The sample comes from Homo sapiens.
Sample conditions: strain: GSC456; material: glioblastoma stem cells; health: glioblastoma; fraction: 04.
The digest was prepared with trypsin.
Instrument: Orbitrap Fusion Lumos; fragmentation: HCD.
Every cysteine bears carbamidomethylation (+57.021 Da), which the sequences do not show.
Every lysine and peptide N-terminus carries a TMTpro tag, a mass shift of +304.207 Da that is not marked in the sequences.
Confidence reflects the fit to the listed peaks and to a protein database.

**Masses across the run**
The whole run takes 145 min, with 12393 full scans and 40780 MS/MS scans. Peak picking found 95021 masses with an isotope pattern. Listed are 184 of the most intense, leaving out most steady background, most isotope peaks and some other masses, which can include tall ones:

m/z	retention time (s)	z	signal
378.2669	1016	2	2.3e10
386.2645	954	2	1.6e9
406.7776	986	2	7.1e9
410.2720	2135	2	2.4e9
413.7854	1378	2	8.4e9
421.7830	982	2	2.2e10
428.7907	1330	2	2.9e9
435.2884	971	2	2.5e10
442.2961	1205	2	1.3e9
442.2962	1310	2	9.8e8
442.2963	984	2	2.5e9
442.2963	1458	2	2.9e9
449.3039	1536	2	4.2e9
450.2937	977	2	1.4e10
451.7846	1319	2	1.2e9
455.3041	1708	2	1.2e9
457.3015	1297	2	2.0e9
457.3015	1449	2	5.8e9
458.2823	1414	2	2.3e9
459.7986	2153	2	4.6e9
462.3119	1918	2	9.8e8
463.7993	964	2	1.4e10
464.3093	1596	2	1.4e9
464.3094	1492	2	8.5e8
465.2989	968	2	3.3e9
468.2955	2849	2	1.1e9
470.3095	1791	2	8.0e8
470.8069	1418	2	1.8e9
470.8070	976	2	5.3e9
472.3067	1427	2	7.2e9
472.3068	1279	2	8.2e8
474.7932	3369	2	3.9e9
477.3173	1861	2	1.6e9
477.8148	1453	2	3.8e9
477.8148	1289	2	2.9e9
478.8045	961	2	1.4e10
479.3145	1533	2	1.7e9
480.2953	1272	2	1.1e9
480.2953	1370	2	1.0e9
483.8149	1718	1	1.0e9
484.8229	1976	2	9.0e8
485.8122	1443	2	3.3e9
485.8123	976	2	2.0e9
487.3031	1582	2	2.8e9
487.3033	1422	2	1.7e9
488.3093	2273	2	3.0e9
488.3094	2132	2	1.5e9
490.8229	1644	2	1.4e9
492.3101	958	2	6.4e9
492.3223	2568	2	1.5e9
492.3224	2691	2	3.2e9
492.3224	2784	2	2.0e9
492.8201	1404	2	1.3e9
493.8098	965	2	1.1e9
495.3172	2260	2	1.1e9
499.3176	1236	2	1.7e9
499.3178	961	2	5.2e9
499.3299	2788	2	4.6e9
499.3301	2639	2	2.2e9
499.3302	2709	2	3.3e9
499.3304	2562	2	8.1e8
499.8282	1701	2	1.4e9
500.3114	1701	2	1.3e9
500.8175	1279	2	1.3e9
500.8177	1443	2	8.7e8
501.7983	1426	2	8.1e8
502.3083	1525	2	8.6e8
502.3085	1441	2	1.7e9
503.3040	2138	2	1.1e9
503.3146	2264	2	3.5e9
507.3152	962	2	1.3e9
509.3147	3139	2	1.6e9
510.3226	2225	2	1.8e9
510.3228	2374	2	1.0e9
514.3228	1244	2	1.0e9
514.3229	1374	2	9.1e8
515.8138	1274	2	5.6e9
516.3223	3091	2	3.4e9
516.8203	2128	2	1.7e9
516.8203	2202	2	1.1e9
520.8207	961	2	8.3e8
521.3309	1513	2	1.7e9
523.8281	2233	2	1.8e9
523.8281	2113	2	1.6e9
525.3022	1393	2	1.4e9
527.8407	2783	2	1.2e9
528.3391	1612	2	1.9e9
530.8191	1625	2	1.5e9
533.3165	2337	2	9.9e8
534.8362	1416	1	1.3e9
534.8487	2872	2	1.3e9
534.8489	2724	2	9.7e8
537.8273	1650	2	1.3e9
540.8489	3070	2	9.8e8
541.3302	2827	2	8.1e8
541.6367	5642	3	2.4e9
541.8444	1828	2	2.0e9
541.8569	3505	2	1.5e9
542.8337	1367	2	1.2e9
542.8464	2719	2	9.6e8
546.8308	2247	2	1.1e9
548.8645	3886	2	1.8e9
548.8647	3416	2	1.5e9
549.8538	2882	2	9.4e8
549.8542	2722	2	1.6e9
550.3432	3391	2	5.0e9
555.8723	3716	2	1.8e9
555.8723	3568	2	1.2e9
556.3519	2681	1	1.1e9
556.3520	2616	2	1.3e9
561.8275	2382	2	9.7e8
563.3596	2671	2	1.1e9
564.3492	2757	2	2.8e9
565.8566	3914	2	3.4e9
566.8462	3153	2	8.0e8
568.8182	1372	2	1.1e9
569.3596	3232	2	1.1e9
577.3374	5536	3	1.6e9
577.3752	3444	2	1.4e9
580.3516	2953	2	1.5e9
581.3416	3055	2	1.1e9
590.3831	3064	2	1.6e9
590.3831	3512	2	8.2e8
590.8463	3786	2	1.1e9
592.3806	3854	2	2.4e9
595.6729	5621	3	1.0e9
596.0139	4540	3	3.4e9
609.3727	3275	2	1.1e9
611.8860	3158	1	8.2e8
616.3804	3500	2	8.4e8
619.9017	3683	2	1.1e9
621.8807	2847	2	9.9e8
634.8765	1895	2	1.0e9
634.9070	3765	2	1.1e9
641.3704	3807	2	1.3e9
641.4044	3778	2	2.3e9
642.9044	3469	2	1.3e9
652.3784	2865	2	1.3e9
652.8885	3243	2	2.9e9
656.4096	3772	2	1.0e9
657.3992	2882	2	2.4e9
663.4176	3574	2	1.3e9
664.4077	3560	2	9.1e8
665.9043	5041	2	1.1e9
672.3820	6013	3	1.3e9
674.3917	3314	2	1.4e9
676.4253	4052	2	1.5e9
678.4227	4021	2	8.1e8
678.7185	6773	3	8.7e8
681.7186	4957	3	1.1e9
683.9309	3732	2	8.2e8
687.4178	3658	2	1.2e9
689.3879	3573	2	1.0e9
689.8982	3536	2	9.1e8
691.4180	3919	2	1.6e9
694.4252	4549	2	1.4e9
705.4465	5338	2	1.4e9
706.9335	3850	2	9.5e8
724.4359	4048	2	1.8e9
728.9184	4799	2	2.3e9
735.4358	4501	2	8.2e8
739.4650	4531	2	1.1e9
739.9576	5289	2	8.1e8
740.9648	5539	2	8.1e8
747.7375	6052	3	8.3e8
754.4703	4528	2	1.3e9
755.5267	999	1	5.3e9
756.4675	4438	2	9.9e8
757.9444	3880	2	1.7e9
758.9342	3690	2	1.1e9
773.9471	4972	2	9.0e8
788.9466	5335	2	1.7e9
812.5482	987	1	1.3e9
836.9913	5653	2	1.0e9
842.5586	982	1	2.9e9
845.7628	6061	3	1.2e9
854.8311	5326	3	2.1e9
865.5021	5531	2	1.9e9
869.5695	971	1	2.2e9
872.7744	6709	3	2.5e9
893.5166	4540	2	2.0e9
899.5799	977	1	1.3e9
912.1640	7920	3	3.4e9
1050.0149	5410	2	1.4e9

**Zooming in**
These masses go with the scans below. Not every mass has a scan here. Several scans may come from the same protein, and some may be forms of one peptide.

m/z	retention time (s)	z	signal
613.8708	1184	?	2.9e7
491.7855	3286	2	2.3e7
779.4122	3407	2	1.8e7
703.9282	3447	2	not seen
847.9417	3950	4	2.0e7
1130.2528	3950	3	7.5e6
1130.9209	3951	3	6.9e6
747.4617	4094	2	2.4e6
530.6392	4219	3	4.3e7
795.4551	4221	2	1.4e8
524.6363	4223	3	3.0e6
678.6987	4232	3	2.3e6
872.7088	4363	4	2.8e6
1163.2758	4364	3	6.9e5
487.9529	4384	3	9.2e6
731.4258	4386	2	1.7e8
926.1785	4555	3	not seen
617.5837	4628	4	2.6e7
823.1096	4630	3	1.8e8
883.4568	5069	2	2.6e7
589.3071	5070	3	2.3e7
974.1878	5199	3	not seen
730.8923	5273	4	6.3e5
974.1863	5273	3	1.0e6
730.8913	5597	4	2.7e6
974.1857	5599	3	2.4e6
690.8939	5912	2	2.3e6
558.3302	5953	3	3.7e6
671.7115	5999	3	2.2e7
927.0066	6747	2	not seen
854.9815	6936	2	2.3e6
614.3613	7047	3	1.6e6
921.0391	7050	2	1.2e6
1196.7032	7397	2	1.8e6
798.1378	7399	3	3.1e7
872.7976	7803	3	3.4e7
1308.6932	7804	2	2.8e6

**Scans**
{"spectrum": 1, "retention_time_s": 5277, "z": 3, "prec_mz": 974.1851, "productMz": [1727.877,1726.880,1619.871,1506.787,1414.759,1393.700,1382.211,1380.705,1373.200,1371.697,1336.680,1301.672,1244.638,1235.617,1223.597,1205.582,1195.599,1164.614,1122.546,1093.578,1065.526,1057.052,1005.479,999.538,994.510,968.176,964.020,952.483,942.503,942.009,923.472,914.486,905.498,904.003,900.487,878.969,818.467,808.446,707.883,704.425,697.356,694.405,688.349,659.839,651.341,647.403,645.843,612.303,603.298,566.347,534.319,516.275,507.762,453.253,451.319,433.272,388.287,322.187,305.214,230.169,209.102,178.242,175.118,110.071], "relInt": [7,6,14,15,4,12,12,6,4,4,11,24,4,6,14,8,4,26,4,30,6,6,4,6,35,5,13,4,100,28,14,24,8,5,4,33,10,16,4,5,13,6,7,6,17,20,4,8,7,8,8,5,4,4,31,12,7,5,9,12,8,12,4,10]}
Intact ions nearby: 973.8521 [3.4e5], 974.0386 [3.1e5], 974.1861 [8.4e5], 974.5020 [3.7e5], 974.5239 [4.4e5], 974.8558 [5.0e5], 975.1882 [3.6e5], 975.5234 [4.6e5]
Proposed sequence: QTIGNSCGTIGLIHAVAN[Deamidated]NQDK
How sure: 0.99
Annotation:
y1 451.319
y2 566.347
y3 694.405
y4 808.446
y5 923.472
y6 994.510
y7 1093.578
y8 1164.614
y9 1301.672
y9²⁺ 651.341
y10 1414.759
y10²⁺ 707.883
y21²⁺ 1244.638
b1 433.272
b2 534.319
b3 647.403
b4 704.425
b5 818.467
b6 905.498
b7 1065.526
b8 1122.546
b9 1223.597
b10 1336.680
b11 1393.700
b12 1506.787
b13 1619.871
b14²⁺ 878.969
b15²⁺ 914.486
b16²⁺ 964.020
b17²⁺ 999.538
b18²⁺ 1057.052
b21²⁺ 1235.617
b9-H2O 1205.582
a9 1195.599
parent-H2O³⁺ 968.176
internal HA 209.102
internal IHA 322.187
Imm-H 110.071
intact tag 305.214

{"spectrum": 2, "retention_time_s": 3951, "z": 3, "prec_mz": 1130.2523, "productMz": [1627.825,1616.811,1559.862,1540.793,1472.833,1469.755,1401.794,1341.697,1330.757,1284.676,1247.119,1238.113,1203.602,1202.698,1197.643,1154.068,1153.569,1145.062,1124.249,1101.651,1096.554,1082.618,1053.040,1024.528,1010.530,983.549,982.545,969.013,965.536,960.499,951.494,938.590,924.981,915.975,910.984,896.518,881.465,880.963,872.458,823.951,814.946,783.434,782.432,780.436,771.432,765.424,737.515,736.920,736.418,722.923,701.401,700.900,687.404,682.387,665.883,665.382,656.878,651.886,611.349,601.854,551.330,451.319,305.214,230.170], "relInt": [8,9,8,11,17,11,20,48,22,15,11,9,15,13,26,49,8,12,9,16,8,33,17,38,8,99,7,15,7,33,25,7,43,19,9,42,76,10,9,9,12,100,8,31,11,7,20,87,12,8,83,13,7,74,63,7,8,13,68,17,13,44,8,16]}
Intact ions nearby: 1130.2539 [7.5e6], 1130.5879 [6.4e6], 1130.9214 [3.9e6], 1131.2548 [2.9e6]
Proposed sequence: KGGSYTQAASSDSAQGSDVSLTACK
How sure: 0.99
Annotation:
y1 451.319
y2 611.349
y3 682.387
y4 783.434
y5 896.518
y6 983.549
y7 1082.618
y8 1197.643
y9 1284.676
y10 1341.697
y11 1469.755
y12 1540.793
y13 1627.825
b1 737.515
b4 938.590
b5 1101.651
b5²⁺ 551.330
b6 1202.698
b6²⁺ 601.854
b7 1330.757
b7²⁺ 665.883
b8 1401.794
b8²⁺ 701.401
b9 1472.833
b9²⁺ 736.920
b10 1559.862
b10²⁺ 780.436
b11²⁺ 823.951
b12²⁺ 881.465
b13²⁺ 924.981
b14²⁺ 960.499
b15²⁺ 1024.528
b16²⁺ 1053.040
b17²⁺ 1096.554
b18²⁺ 1154.068
b19²⁺ 1203.602
b20²⁺ 1247.119
y4-H2O 765.424
y6-H2O 965.536
b7-H2O²⁺ 656.878
b10-H2O²⁺ 771.432
b11-H2O²⁺ 814.946
b12-H2O²⁺ 872.458
b13-H2O²⁺ 915.975
b14-H2O²⁺ 951.494
b18-H2O²⁺ 1145.062
b20-H2O²⁺ 1238.113
parent-H2O³⁺ 1124.249
intact tag 305.214

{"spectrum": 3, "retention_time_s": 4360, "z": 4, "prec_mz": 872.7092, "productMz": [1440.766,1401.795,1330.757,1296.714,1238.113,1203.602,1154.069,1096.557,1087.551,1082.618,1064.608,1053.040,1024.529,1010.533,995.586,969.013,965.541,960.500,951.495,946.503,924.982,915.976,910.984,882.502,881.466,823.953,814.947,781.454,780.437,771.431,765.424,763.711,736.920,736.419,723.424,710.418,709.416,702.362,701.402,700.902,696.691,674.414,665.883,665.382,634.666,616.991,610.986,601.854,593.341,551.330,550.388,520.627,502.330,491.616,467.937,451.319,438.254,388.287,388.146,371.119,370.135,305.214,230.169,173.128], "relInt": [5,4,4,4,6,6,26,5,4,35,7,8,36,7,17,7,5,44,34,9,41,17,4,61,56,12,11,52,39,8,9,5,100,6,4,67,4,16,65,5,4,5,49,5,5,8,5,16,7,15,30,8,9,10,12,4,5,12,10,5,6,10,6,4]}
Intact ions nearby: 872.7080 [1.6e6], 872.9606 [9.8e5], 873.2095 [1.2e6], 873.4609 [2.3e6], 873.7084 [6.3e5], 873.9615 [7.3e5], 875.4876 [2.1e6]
Relative to scan 2, the neutral mass is about 99.07 Da heavier. The peaks in common include that scan's b12²⁺, b13²⁺, b14²⁺, b15²⁺, b16²⁺, b17²⁺, b18²⁺ and b19²⁺. Shifted by that mass: scan 2's y1 to 550.388 (y2 here), y2 to 710.418 (y3 here), y3 to 781.454 (y4 here), y4 to 882.502 (y5 here), y5 to 995.586 (y6 here).
Proposed sequence: KGGSYTQAASSDSAQGSDVSLTACKV
How sure: 0.99
Annotation:
y2 550.388
y3 710.418
y4 781.454
y5 882.502
y6 995.586
y7 1082.618
y9 1296.714
y11 1440.766
b5²⁺ 551.330
b6²⁺ 601.854
b7 1330.757
b7²⁺ 665.883
b8 1401.795
b8²⁺ 701.402
b9²⁺ 736.920
b10²⁺ 780.437
b11²⁺ 823.953
b12²⁺ 881.466
b13²⁺ 924.982
b14²⁺ 960.500
b15²⁺ 1024.529
b16²⁺ 1053.040
b17²⁺ 1096.557
b18²⁺ 1154.069
b19²⁺ 1203.602
y7-H2O 1064.608
b6-NH3²⁺ 593.341
b10-H2O²⁺ 771.431
b11-H2O²⁺ 814.947
b13-H2O²⁺ 915.976
b14-H2O²⁺ 951.495
b17-H2O²⁺ 1087.551
b20-H2O²⁺ 1238.113
internal QGSD 388.146
internal TACK 765.424
intact tag 305.214

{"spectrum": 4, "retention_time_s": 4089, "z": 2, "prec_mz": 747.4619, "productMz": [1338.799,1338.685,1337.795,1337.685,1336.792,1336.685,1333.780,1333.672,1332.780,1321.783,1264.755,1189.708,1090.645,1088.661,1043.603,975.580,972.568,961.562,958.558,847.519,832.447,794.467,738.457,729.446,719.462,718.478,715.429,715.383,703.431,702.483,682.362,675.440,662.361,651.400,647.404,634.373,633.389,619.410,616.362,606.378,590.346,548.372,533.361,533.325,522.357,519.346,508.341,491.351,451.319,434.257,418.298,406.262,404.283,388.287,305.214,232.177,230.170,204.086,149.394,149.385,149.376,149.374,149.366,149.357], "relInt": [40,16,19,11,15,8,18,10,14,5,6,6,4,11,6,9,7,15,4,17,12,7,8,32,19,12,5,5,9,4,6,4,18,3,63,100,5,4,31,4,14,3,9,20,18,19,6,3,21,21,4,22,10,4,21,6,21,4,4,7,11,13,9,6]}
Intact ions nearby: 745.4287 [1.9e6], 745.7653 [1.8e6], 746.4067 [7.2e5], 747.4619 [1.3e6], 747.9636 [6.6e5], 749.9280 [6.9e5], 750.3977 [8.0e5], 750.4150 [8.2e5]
Proposed sequence: TIQVPEAK
How sure: 0.98
Annotation:
y1 451.319
y2 522.357
y3 651.400
y5 847.519
y6 975.580
y7 1088.661
b1 406.262
b2 519.346
b3 647.404
b6 972.568
b7 1043.603
y3-H2O 633.389
y3-NH3 634.373
y6-NH3 958.558
b4-NH3 729.446
a2 491.351
a3 619.410
parent-H2O²⁺ 738.457
intact tag 305.214

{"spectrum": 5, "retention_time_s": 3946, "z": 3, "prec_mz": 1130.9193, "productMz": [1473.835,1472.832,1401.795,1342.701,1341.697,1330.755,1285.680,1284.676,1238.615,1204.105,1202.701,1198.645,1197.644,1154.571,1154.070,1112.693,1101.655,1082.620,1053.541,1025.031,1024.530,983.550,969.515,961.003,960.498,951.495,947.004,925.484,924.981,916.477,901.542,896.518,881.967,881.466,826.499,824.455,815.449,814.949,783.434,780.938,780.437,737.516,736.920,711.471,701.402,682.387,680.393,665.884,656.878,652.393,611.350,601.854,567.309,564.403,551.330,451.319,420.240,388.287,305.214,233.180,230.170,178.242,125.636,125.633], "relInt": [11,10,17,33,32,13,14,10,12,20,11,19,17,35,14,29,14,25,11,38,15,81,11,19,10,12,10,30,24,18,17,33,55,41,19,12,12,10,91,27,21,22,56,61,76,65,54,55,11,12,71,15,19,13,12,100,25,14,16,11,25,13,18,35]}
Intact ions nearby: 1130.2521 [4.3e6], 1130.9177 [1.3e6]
Proposed sequence: KGGSYTQAASSDSAQGSDVSLTACK with an M+2 precursor
How sure: 0.85
Could also be: KGGSYTQAASSDSAQ[Deamidated]GSDVSLTACK with an M+1 precursor - 0.15
The extra dalton could be deamidation or an isotope peak.
Annotation, taking the likeliest candidate:
y1 451.319
y2 611.350
y3 682.387
y4 783.434
y5 896.518
y6 983.550
y7 1082.620
y8 1197.644
y9 1284.676
y10 1341.697
b1 737.516
b5 1101.655
b5²⁺ 551.330
b6 1202.701
b6²⁺ 601.854
b7 1330.755
b7²⁺ 665.884
b8 1401.795
b8²⁺ 701.402
b9 1472.832
b9²⁺ 736.920
b10²⁺ 780.437
b12²⁺ 881.466
b13²⁺ 924.981
b14²⁺ 960.498
b15²⁺ 1024.530
b18²⁺ 1154.070
b7-H2O²⁺ 656.878
b11-H2O²⁺ 814.949
b14-H2O²⁺ 951.495
b20-NH3²⁺ 1238.615
intact tag 305.214
b10²⁺ M+1 780.938
b11-H2O²⁺ M+1 815.449
b12²⁺ M+1 881.967
b13²⁺ M+1 925.484
b14²⁺ M+1 961.003
b15²⁺ M+1 1025.031
b18²⁺ M+1 1154.571
y8 M+1 1198.645
y9 M+1 1285.680
y10 M+1 1342.701
b9 M+1 1473.835

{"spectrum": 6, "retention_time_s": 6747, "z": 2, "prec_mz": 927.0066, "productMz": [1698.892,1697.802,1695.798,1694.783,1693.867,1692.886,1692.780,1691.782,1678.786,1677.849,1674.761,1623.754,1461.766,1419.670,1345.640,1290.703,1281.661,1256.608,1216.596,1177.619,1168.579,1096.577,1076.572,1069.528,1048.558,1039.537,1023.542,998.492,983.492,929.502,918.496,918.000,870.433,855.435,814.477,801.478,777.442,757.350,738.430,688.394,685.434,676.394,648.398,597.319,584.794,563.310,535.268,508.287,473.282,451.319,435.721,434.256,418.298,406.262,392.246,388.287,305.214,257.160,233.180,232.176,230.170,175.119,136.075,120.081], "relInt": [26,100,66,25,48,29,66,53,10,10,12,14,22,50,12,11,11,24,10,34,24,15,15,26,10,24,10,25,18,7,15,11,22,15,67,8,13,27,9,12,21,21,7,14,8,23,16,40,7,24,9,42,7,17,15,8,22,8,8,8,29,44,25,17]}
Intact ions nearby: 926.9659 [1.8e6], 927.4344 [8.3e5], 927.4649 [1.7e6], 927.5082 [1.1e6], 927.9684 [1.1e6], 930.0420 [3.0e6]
Proposed sequence: SGNITFDEIVNIAR
How sure: 0.99
Annotation:
y1 175.119
y4 473.282
y6 685.434
y7 814.477
y8 929.502
y9 1076.572
y10 1177.619
y11 1290.703
y13 1461.766
b1 392.246
b3 563.310
b4 676.394
b5 777.442
b7 1039.537
b8 1168.579
b9 1281.661
a4 648.398
parent-H2O²⁺ 918.000
parent-NH3²⁺ 918.496
Imm-F 120.081
intact tag 305.214

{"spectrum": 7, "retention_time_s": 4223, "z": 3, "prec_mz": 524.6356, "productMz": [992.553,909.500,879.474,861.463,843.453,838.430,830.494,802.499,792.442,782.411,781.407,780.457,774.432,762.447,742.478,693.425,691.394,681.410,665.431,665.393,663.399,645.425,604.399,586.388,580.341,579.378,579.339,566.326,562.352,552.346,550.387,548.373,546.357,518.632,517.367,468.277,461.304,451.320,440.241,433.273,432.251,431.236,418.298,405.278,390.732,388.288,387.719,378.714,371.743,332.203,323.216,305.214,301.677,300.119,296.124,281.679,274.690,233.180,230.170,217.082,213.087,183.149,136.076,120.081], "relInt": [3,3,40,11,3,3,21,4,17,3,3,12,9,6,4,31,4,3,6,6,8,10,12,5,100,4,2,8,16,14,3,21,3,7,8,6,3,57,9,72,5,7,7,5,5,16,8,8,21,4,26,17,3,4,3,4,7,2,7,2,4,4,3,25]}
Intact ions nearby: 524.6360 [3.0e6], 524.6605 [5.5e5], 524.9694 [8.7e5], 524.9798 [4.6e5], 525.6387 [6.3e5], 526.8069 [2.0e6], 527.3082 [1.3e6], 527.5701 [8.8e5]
Proposed sequence: QFLSETE[Dehydrated]K
How sure: 0.80
Could also be: QFLSET[Dehydrated]EK - 0.10
The doubt is over which residue is modified.
Annotation, taking the likeliest candidate:
y1 451.320
y2 562.352
y2²⁺ 281.679
y3 663.399
y3²⁺ 332.203
y4 792.442
y5 879.474
y5²⁺ 440.241
y6 992.553
b1 433.273
b2 580.341
b3 693.425
b4 780.457
b5 909.500
y4-H2O 774.432
y4-H2O²⁺ 387.719
y5-H2O 861.463
y5-H2O²⁺ 431.236
b4-H2O 762.447
a1 405.278
a2 552.346
a3 665.431
parent-H2O³⁺ 518.632
internal TE[Dehydrated] 213.087
internal SE 217.082
Imm-F 120.081
intact tag 305.214

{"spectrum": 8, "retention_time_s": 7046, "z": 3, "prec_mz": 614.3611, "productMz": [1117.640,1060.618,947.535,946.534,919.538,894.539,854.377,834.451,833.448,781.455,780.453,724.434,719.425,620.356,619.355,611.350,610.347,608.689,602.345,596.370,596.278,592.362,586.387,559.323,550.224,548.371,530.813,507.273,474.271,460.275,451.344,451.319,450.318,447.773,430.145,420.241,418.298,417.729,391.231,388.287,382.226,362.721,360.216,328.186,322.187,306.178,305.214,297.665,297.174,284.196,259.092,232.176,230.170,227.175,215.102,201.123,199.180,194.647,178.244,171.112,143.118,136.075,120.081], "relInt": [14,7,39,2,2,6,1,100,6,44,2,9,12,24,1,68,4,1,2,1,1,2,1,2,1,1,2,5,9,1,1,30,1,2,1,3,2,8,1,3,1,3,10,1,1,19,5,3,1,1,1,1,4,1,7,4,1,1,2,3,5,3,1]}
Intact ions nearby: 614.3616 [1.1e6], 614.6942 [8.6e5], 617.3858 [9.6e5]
Proposed sequence: DSLVDIIGICK
How sure: 0.99
Annotation:
y1 451.319
y2 611.350
y2²⁺ 306.178
y3 724.434
y3²⁺ 362.721
y4 781.455
y4²⁺ 391.231
y5 894.539
y5²⁺ 447.773
b1 420.241
b2 507.273
b3 620.356
b4 719.425
b5 834.451
b6 947.535
b7 1060.618
b8 1117.640
y2-NH3²⁺ 297.665
b3-H2O 602.345
a3 592.362
a6 919.538
parent-NH3³⁺ 608.689
internal IG-CO 143.118
internal IG 171.112
internal II-CO 199.180
internal SL 201.123
internal VD 215.102
internal II 227.175
internal IIG 284.196
internal LVD 328.186
intact tag 305.214

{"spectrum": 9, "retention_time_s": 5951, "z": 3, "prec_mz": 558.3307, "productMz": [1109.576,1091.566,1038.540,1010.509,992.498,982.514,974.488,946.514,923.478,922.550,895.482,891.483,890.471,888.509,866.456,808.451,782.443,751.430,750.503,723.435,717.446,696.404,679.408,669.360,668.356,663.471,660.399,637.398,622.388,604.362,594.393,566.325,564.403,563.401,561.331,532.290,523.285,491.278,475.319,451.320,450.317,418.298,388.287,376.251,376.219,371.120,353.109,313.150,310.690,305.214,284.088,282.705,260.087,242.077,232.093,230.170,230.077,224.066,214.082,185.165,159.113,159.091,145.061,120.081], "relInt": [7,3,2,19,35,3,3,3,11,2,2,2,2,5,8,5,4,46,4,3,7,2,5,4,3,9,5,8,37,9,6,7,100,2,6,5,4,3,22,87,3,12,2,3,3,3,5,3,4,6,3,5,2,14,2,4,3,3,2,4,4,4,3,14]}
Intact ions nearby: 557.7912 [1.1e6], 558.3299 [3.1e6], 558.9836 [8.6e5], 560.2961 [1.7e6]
Proposed sequence: LGFEDGSVLK
How sure: 0.99
Annotation:
y1 451.320
y2 564.403
y2²⁺ 282.705
y3 663.471
y4 750.503
y6 922.550
b1 418.298
b2 475.319
b3 622.388
b4 751.430
b5 866.456
b6 923.478
b7 1010.509
b8 1109.576
b7-H2O 992.498
b8-H2O 1091.566
a3 594.393
a4 723.435
a6 895.482
a7 982.514
internal GS 145.061
internal DGS-H2O 242.077
internal DGS 260.087
Imm-F 120.081
intact tag 305.214

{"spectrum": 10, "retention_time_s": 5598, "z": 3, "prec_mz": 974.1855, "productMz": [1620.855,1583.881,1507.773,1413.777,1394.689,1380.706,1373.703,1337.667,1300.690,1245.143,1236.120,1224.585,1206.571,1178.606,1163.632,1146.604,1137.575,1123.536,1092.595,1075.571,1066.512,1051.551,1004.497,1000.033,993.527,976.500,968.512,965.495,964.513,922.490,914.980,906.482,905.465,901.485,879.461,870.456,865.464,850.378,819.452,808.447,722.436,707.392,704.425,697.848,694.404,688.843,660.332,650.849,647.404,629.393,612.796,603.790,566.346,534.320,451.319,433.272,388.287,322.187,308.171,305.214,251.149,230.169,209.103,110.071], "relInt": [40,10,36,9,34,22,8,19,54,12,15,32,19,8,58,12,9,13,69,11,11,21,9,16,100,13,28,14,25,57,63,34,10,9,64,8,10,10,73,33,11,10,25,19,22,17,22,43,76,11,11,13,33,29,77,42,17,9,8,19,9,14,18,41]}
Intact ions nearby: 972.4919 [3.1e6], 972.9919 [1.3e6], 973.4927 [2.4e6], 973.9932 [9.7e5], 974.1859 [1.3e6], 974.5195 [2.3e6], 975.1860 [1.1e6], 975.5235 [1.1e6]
Same precursor as scan 1, but 5 min later. A modification may sit on another residue here, which would move the fragments between the two sites. Shared peaks include scan 1's b1, b2, b3, b4, y1, y2, y3 and y4.
Proposed sequence: QTIGN[Deamidated]SCGTIGLIHAVANNQDK
How sure: 0.99
Annotation:
y1 451.319
y2 566.346
y3 694.404
y4 808.447
y5 922.490
y6 993.527
y7 1092.595
y8 1163.632
y9 1300.690
y9²⁺ 650.849
y10 1413.777
y10²⁺ 707.392
y12 1583.881
y17²⁺ 1051.551
y19²⁺ 1137.575
b1 433.272
b2 534.320
b3 647.404
b4 704.425
b5 819.452
b6 906.482
b7 1066.512
b8 1123.536
b9 1224.585
b10 1337.667
b11 1394.689
b12 1507.773
b13 1620.855
b14²⁺ 879.461
b15²⁺ 914.980
b16²⁺ 964.513
b17²⁺ 1000.033
y5-NH3 905.465
y6-NH3 976.500
y7-NH3 1075.571
y8-NH3 1146.604
y21-NH3²⁺ 1236.120
b3-H2O 629.393
b9-H2O 1206.571
b14-H2O²⁺ 870.456
parent-NH3³⁺ 968.512
internal HA 209.103
internal IH 251.149
internal HAV 308.171
internal IHA 322.187
Imm-H 110.071
intact tag 305.214

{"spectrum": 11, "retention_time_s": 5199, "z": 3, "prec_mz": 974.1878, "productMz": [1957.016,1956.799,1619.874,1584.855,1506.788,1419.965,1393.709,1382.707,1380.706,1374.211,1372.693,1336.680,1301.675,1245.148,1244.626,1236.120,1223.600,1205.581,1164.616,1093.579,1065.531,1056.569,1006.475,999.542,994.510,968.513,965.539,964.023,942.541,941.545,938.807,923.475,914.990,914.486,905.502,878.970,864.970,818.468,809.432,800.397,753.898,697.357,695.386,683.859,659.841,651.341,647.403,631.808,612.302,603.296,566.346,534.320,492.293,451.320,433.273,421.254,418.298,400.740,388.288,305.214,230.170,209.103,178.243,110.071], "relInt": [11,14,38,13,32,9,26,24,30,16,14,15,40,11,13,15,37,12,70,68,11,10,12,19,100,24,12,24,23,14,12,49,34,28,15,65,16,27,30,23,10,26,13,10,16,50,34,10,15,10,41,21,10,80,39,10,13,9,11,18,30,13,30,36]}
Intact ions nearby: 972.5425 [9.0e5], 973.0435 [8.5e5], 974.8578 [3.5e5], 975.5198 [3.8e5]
Same precursor as scan 10, but 7 min earlier. A modification may sit on another residue here, which would move the fragments between the two sites. The peaks in common include that scan's b1, b2, b3, y1 and y2.
Proposed sequence: QTIGNSCGTIGLIHAVANNQ[Deamidated]DK
How sure: 0.98
Annotation:
y1 451.320
y2 566.346
y3 695.386
y4 809.432
y5 923.475
y6 994.510
y7 1093.579
y8 1164.616
y9 1301.675
y9²⁺ 651.341
y12 1584.855
b1 433.273
b2 534.320
b3 647.403
b5 818.468
b6 905.502
b7 1065.531
b9 1223.600
b10 1336.680
b11 1393.709
b12 1506.788
b13 1619.874
b14²⁺ 878.970
b15²⁺ 914.486
b16²⁺ 964.023
b17²⁺ 999.542
b18²⁺ 1056.569
y21-NH3²⁺ 1236.120
b9-H2O 1205.581
parent-NH3³⁺ 968.513
internal HA 209.103
internal GLIH 421.254
Imm-H 110.071
intact tag 305.214
b15²⁺ M+1 914.990

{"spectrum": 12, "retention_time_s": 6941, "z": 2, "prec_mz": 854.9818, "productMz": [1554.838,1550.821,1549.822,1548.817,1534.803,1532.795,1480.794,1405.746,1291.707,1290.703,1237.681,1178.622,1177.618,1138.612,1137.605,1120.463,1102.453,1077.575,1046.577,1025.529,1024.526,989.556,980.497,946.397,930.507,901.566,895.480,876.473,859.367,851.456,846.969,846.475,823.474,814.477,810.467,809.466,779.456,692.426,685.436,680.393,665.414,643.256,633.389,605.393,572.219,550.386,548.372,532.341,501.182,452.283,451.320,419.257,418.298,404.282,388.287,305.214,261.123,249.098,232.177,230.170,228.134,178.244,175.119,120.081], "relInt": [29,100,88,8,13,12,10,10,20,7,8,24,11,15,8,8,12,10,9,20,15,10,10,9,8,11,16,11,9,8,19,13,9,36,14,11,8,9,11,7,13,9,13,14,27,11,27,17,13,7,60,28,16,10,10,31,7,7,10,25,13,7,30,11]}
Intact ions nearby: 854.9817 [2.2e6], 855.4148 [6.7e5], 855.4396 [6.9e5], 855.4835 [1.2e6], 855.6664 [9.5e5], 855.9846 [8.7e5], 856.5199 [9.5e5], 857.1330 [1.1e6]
Relative to scan 6, this peptide measures about 144.05 Da lighter. Shared peaks include that scan's y1, y6, y7, y10 and y11. Shifted by that mass: scan 6's b3 to 419.257 (b1 here), b4 to 532.341 (b2 here), b5 to 633.389 (b3 here), b7 to 895.480 (b5 here), b8 to 1024.526 (b6 here).
Proposed sequence: NITFDEIVNIAR
How sure: 0.99
Annotation:
y1 175.119
y6 685.436
y7 814.477
y10 1177.618
y11 1290.703
b1 419.257
b2 532.341
b3 633.389
b5 895.480
b6 1024.526
b7 1137.605
a3 605.393
Imm-F 120.081
intact tag 305.214

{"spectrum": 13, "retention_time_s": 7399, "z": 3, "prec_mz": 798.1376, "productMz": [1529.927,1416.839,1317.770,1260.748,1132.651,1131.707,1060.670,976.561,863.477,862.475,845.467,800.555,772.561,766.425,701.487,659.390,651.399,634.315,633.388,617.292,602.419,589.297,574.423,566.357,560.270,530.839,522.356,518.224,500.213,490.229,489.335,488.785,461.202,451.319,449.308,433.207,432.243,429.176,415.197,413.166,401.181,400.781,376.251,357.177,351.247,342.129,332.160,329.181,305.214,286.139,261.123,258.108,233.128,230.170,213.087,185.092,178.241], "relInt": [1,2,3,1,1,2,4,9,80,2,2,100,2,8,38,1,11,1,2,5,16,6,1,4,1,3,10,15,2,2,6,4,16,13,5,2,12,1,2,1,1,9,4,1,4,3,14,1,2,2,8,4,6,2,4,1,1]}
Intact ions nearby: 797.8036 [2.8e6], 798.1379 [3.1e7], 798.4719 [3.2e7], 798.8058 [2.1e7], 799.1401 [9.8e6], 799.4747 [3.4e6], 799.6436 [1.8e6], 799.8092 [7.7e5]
Proposed sequence: ALIVVPYAEGVIPDEAK
How sure: 0.99
Annotation:
y1 451.319
y2 522.356
y3 651.399
y4 766.425
y5 863.477
y5²⁺ 432.243
y6 976.561
y6²⁺ 488.785
y8 1132.651
b1 376.251
b2 489.335
b3 602.419
b4 701.487
b5 800.555
b7 1060.670
b8 1131.707
b9 1260.748
b10 1317.770
b11 1416.839
b12 1529.927
y3-H2O 633.388
y5-H2O 845.467
a3 574.423
a5 772.561
internal PD-CO 185.092
internal PD 213.087
internal PY-CO 233.128
internal AEG 258.108
internal PY 261.123
internal EGV 286.139
internal PYA 332.160
internal PDE 342.129
internal AEGV 357.177
internal PDEA 413.166
internal PYAE 461.202
internal PYAEG 518.224
internal PYAEGV 617.292
intact tag 305.214

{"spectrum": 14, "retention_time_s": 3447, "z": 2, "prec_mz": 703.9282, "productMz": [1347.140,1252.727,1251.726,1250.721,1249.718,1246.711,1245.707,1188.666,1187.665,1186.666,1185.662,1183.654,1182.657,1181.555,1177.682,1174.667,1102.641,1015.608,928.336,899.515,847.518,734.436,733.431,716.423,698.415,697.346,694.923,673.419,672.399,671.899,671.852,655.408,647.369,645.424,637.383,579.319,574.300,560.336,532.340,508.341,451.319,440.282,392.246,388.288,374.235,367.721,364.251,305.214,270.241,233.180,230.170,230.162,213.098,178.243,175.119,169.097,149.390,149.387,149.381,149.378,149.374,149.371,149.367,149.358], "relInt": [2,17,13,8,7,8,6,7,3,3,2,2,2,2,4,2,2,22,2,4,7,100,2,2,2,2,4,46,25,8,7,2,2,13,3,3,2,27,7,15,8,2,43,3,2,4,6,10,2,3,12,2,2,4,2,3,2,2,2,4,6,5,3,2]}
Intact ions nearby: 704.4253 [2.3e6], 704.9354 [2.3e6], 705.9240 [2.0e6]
Proposed sequence: SPAIPEGK
How sure: 0.99
Annotation:
y1 451.319
y2 508.341
y3 637.383
y4 734.436
y4²⁺ 367.721
y5 847.518
y7 1015.608
b1 392.246
b3 560.336
b4 673.419
b6 899.515
y4-H2O 716.423
b4-H2O 655.408
a1 364.251
a3 532.340
a4 645.424
parent-H2O²⁺ 694.923
internal PA 169.097
intact tag 305.214

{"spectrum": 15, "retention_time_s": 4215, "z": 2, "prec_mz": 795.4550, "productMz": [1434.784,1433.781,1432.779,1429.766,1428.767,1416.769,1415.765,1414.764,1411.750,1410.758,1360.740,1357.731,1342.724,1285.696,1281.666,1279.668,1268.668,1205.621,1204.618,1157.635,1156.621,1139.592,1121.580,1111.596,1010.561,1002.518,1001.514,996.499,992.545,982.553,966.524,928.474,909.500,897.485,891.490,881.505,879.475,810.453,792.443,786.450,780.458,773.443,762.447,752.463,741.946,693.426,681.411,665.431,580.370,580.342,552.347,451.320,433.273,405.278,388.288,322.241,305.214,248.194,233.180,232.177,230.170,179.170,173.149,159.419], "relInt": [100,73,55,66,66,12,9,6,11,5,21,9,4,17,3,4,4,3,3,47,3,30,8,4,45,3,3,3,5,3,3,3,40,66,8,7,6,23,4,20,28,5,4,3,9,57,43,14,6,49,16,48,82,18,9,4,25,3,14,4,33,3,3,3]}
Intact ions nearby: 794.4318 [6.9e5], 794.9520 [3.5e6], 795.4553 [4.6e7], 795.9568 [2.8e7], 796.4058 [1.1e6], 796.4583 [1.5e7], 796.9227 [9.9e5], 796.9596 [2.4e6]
Proposed sequence: QFLSETEK
How sure: 0.99
Annotation:
y1 451.320
y3 681.411
y4 810.453
y5 897.485
y7 1157.635
b1 433.273
b2 580.342
b3 693.426
b4 780.458
b5 909.500
b7 1139.592
y4-H2O 792.443
y5-H2O 879.475
b4-H2O 762.447
b5-H2O 891.490
b6-H2O 992.545
b7-H2O 1121.580
a1 405.278
a2 552.347
a3 665.431
a4 752.463
a5 881.505
a7 1111.596
parent-H2O²⁺ 786.450
intact tag 305.214

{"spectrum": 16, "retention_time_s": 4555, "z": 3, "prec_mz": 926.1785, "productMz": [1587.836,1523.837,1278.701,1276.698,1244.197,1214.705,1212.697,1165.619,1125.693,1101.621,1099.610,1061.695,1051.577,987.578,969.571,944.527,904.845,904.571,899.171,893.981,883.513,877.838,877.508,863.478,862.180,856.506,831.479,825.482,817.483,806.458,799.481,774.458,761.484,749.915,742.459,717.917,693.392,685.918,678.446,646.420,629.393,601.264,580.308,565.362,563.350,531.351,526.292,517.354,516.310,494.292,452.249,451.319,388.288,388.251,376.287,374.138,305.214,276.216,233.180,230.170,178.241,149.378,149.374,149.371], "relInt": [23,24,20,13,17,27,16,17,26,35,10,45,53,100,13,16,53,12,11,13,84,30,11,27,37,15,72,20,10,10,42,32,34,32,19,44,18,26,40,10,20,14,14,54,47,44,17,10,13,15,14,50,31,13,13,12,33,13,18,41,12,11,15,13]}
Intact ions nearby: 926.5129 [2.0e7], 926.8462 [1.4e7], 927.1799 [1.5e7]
Proposed sequence: M[Dioxidation]QLKPMEINPEM[Oxidation]LNK
How sure: 0.60
Could also be: MQLKPM[Dioxidation]EINPEM[Oxidation]LNK - 0.25
The doubt is over which residue is modified.
Annotation, taking the likeliest candidate:
y1 451.319
y2 565.362
y3 678.446
y4 825.482
y6 1051.577
y6²⁺ 526.292
y7 1165.619
y8 1278.701
b7²⁺ 749.915
b8²⁺ 806.458
b9²⁺ 863.478
y4-CH4SO 761.484
y6-CH4SO 987.578
y6-CH4SO²⁺ 494.292
y7-CH4SO 1101.621
y8-CH4SO 1214.705
parent-CH4SO³⁺ 904.845
internal PEM[Oxidation] 374.138
internal PEM[Oxidation]LN 601.264
intact tag 305.214

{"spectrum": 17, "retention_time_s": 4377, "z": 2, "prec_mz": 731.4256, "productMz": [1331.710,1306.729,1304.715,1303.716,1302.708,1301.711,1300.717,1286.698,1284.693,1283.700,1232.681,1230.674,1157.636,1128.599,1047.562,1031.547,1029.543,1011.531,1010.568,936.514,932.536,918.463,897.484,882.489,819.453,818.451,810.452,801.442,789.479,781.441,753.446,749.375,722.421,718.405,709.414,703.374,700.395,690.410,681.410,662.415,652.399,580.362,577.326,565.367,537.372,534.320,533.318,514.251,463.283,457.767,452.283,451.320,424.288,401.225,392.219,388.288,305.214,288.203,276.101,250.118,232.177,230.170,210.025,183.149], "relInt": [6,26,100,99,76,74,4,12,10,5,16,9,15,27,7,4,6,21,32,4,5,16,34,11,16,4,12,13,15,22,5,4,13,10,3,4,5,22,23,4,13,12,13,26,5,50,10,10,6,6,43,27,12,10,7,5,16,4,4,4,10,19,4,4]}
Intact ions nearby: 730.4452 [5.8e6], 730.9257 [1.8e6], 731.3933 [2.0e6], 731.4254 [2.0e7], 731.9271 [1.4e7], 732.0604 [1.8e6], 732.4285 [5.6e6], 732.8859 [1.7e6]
Against scan 15, this peptide measures about 128.06 Da lighter. Shared peaks include scan 15's y1, y3, y4 and y5. Shifted by that mass: scan 15's b2 to 452.283 (b1 here), b3 to 565.367 (b2 here), b4 to 652.399 (b3 here), b5 to 781.441 (b4 here), b7 to 1011.531 (b6 here).
Proposed sequence: FLSETEK
How sure: 0.99
Annotation:
y1 451.320
y2 580.362
y3 681.410
y4 810.452
y5 897.484
y6 1010.568
b1 452.283
b2 565.367
b3 652.399
b4 781.441
b5 882.489
b6 1011.531
a1 424.288
a2 537.372
a4 753.446
parent-H2O²⁺ 722.421
intact tag 305.214

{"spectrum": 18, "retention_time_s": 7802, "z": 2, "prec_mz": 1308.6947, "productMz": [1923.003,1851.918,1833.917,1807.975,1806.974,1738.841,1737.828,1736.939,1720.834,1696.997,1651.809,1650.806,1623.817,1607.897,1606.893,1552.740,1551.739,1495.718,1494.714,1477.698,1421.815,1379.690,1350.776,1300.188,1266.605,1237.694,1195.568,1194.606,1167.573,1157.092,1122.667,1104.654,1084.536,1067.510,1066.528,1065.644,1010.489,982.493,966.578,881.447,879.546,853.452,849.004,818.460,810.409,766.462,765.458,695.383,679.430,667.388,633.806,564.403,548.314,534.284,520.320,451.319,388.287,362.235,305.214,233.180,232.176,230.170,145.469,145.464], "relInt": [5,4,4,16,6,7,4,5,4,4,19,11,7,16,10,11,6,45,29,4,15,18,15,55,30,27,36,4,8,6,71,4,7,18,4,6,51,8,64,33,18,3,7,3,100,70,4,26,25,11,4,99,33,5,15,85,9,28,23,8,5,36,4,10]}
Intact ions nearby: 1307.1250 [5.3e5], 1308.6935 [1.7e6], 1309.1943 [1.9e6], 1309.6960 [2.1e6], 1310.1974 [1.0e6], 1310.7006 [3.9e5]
Proposed sequence: GWFDAEGQALDGVSISDLK
How sure: 0.99
Annotation:
y1 451.319
y2 564.403
y3 679.430
y4 766.462
y5 879.546
y6 966.578
y7 1065.644
y8 1122.667
y9 1237.694
y10 1350.776
y11 1421.815
y13 1606.893
y15 1806.974
b1 362.235
b2 548.314
b3 695.383
b4 810.409
b5 881.447
b6 1010.489
b7 1067.510
b8 1195.568
b9 1266.605
b10 1379.690
b11 1494.714
b12 1551.739
b13 1650.806
b14 1737.828
y8-H2O 1104.654
b11-NH3 1477.698
a2 520.320
a3 667.388
a5 853.452
a6 982.493
a8 1167.573
parent-NH3²⁺ 1300.188
intact tag 305.214
b11 M+1 1495.718
y13 M+1 1607.897
b13 M+1 1651.809
b14 M+1 1738.841

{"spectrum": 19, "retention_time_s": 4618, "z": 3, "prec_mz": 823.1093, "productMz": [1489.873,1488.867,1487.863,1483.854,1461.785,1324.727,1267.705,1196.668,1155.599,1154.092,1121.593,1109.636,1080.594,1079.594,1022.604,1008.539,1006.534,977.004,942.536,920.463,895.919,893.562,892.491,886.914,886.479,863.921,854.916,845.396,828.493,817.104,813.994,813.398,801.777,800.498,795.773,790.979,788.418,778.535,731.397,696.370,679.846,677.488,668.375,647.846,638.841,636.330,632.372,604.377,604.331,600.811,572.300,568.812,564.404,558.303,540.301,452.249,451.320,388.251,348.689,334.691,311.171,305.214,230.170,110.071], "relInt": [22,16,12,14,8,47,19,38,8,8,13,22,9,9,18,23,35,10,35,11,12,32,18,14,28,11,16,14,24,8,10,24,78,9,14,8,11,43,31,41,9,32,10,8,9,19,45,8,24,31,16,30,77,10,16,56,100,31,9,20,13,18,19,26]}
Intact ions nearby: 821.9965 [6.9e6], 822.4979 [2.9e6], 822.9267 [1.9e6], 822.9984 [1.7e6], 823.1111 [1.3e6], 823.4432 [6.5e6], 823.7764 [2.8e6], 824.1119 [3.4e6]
Proposed sequence: M[Oxidation]PFPVNHGASSEDTLLK
How sure: 0.99
Annotation:
y1 451.320
y2 564.404
y3 677.488
y4 778.535
y5 893.562
y6 1022.604
y7 1109.636
y8 1196.668
y9 1267.705
y10 1324.727
y11 1461.785
y11²⁺ 731.397
y12²⁺ 788.418
y14²⁺ 886.479
y16²⁺ 1008.539
b1 452.249
b3 696.370
b5 892.491
b6 1006.534
b7²⁺ 572.300
b8²⁺ 600.811
b9²⁺ 636.330
b10²⁺ 679.846
b13²⁺ 845.396
b14²⁺ 895.919
b3-CH4SO 632.372
b5-CH4SO 828.493
b6-CH4SO 942.536
b7-CH4SO 1079.594
b14-H2O²⁺ 886.914
a3 668.375
parent-CH4SO³⁺ 801.777
parent-H2O³⁺ 817.104
internal PVN 311.171
Imm-H 110.071
intact tag 305.214
b7-CH4SO M+1 1080.594

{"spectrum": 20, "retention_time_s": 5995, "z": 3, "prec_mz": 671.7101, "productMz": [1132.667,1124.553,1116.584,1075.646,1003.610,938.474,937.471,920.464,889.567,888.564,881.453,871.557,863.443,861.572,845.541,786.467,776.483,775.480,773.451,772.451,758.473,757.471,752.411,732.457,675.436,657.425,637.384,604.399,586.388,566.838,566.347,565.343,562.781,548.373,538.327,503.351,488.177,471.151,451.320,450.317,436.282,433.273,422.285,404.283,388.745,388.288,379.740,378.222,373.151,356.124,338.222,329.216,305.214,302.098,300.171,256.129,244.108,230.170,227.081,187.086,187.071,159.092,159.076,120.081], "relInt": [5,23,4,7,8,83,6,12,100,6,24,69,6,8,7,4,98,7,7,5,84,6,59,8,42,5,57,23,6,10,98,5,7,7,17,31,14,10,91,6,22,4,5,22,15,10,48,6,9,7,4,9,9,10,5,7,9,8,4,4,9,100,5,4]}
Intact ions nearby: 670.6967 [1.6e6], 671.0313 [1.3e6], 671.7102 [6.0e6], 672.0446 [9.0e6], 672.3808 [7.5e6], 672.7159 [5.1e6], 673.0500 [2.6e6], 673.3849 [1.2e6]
Proposed sequence: VVTATLWGEDADK
How sure: 0.99
Annotation:
y1 451.320
y2 566.347
y3 637.384
y4 752.411
y5 881.453
y6 938.474
y7 1124.553
y7²⁺ 562.781
b1 404.283
b2 503.351
b3 604.399
b4 675.436
b5 776.483
b6 889.567
b7 1075.646
b8 1132.667
y5-H2O 863.443
y6-H2O 920.464
b3-H2O 586.388
b4-H2O 657.425
b5-H2O 758.473
b6-H2O 871.557
a6 861.572
internal GE-CO 159.076
internal GE 187.071
internal WG 244.108
internal LW 300.171
internal GED 302.098
internal WGE 373.151
internal WGED 488.177
Imm-W 159.092
intact tag 305.214

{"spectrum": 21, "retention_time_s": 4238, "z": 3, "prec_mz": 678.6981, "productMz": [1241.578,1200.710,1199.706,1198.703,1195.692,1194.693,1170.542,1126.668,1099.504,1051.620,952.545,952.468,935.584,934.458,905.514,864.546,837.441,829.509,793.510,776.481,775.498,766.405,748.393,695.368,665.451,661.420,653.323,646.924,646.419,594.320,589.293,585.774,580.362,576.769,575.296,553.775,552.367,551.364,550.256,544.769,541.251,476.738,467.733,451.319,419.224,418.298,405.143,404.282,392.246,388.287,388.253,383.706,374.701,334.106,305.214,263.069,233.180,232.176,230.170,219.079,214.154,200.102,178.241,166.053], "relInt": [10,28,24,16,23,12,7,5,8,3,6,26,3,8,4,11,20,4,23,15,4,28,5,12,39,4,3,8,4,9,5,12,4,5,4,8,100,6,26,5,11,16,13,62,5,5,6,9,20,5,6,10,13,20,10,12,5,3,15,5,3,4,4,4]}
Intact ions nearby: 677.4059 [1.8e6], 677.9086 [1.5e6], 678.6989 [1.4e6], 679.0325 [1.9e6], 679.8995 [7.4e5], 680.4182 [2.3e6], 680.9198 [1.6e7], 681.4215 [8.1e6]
Proposed sequence: SW[Oxidation]TAADM[Oxidation]AAQITK
How sure: 0.90
Annotation:
y1 451.319
y2 552.367
y3 665.451
y4 793.510
y5 864.546
y6 935.584
b1 392.246
b2 594.320
b3 695.368
b4 766.405
b5 837.441
b6 952.468
b7 1099.504
b8 1170.542
b9 1241.578
y4-H2O 775.498
y4-NH3 776.481
y4-H2O²⁺ 388.253
b4-H2O 748.393
b6-H2O 934.458
internal AQ 200.102
internal M[Oxidation]A 219.079
internal DM[Oxidation] 263.069
internal ADM[Oxidation] 334.106
internal AADM[Oxidation] 405.143
intact tag 305.214

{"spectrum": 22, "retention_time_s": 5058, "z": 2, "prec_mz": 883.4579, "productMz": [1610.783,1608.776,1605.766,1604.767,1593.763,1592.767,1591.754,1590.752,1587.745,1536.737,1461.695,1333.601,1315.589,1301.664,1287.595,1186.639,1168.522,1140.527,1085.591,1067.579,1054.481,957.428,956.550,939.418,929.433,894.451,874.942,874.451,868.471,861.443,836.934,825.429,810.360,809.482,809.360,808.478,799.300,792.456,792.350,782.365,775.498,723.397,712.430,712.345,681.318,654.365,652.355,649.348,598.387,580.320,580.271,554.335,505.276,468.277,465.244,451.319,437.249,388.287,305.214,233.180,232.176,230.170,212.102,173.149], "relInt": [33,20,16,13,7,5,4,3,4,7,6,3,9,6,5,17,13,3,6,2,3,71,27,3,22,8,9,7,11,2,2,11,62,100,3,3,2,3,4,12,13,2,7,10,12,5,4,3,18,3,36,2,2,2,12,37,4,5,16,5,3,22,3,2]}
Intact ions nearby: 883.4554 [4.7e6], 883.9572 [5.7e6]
Proposed sequence: CDTEFPNFK
How sure: 0.99
Annotation:
y1 451.319
y2 598.387
y3 712.430
y4 809.482
y5 956.550
y6 1085.591
y7 1186.639
y8 1301.664
b1 465.244
b2 580.271
b3 681.318
b4 810.360
b5 957.428
b6 1054.481
b7 1168.522
b8 1315.589
y4-NH3 792.456
y6-H2O 1067.579
b4-H2O 792.350
b5-H2O 939.418
a1 437.249
a4 782.365
a5 929.433
a7 1140.527
a8 1287.595
parent-H2O²⁺ 874.451
parent-NH3²⁺ 874.942
internal PN 212.102
intact tag 305.214

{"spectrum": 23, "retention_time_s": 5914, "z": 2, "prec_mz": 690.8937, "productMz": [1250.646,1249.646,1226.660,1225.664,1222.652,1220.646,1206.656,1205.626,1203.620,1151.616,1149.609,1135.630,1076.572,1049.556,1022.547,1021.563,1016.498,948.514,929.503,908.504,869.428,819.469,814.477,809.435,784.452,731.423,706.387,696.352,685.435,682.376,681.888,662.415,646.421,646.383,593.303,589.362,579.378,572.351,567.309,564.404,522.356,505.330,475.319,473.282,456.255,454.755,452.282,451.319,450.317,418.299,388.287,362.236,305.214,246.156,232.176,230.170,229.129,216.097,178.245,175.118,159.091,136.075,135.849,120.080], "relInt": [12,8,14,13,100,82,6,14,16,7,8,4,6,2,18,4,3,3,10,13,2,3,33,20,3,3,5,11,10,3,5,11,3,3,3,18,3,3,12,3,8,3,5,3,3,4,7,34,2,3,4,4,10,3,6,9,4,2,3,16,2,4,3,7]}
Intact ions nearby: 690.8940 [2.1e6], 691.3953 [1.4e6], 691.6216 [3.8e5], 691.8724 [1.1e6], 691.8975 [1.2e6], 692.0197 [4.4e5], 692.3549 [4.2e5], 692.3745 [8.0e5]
Compared with scan 12, this peptide measures about 328.18 Da lighter. Recurring here: that scan's y1, y6 and y7. Shifted by that mass: that scan's b5 to 567.309 (b2 here), b6 to 696.352 (b3 here), b7 to 809.435 (b4 here).
Proposed sequence: FDEIVNIAR
How sure: 0.99
Annotation:
y1 175.118
y2 246.156
y4 473.282
y5 572.351
y6 685.435
y7 814.477
y8 929.503
b1 452.282
b2 567.309
b3 696.352
b4 809.435
b5 908.504
b6 1022.547
b7 1135.630
y2-NH3 229.129
y4-NH3 456.255
parent-H2O²⁺ 681.888
parent-NH3²⁺ 682.376
Imm-F 120.080
intact tag 305.214

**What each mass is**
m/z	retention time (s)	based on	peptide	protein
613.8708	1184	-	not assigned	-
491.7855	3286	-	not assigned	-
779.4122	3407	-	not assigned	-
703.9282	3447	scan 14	SPAIPEGK	ARFGEF3
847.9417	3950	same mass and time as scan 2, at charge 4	KGGSYTQAASSDSAQGSDVSLTACK	HLA-A
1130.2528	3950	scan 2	KGGSYTQAASSDSAQGSDVSLTACK	HLA-A
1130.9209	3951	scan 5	KGGSYTQAASSDSAQGSDVSLTACK with an M+2 precursor	HLA-A
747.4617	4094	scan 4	TIQVPEAK	ARFGEF3
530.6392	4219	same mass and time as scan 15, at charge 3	QFLSETEK	UCHL1
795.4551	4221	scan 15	QFLSETEK	UCHL1
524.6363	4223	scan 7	QFLSETE[Dehydrated]K (site uncertain)	UCHL1
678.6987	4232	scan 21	SW[Oxidation]TAADM[Oxidation]AAQITK	HLA-A (or a close relative)
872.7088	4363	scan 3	KGGSYTQAASSDSAQGSDVSLTACKV	HLA-A
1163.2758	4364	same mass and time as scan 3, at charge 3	KGGSYTQAASSDSAQGSDVSLTACKV	HLA-A
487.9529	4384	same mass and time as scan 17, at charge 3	FLSETEK	UCHL1
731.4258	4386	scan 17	FLSETEK	UCHL1
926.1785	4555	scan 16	M[Dioxidation]QLKPMEINPEM[Oxidation]LNK (site uncertain)	UCHL1
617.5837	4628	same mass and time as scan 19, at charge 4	M[Oxidation]PFPVNHGASSEDTLLK	UCHL1
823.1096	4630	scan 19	M[Oxidation]PFPVNHGASSEDTLLK	UCHL1
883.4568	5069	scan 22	CDTEFPNFK	RPA1
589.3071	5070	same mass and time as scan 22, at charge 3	CDTEFPNFK	RPA1
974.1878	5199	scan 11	QTIGNSCGTIGLIHAVANNQ[Deamidated]DK	UCHL1
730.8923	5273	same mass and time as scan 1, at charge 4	QTIGNSCGTIGLIHAVAN[Deamidated]NQDK	UCHL1
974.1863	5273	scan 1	QTIGNSCGTIGLIHAVAN[Deamidated]NQDK	UCHL1
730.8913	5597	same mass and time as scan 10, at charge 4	QTIGN[Deamidated]SCGTIGLIHAVANNQDK	UCHL1
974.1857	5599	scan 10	QTIGN[Deamidated]SCGTIGLIHAVANNQDK	UCHL1
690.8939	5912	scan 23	FDEIVNIAR	RPL12
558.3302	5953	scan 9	LGFEDGSVLK	UCHL1
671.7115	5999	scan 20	VVTATLWGEDADK	RPA1
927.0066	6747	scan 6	SGNITFDEIVNIAR	RPL12
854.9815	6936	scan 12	NITFDEIVNIAR	RPL12
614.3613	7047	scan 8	DSLVDIIGICK	RPA1
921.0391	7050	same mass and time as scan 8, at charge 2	DSLVDIIGICK	RPA1
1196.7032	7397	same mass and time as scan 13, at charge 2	ALIVVPYAEGVIPDEAK	SRSF11
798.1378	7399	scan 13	ALIVVPYAEGVIPDEAK	SRSF11
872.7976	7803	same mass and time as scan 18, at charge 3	GWFDAEGQALDGVSISDLK	RPA1
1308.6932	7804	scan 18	GWFDAEGQALDGVSISDLK	RPA1

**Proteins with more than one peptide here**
- Scans 1, 7, 9, 10, 11, 15, 16, 17 and 19: 6 peptides of Ubiquitin carboxyl-terminal hydrolase isozyme L1 (UCHL1, P09936). These scans cover residues 1-15, 84-123 and 179-195 of its 223 residues.
- Scans 2, 3, 5 and 21: 3 peptides of HLA class I histocompatibility antigen, A alpha chain (HLA-A, P04439). These scans cover residues 156-168 and 340-365 of its 365 residues. 1 of the peptides could also come from a close relative.
- Scans 4 and 14: 2 peptides of Brefeldin A-inhibited guanine nucleotide-exchange protein 3 (ARFGEF3, Q5TH69). These scans cover residues 538-545 and 1747-1754 of its 2177 residues.
- Scans 6, 12 and 23: 3 peptides of Large ribosomal subunit protein uL11 (RPL12, P30050). These scans cover residues 101-114 of its 165 residues.
- Scans 8, 18, 20 and 22: 4 peptides of Replication protein A 70 kDa DNA-binding subunit (RPA1, P27694). These scans cover residues 314-324, 355-367, 413-431 and 503-511 of its 616 residues.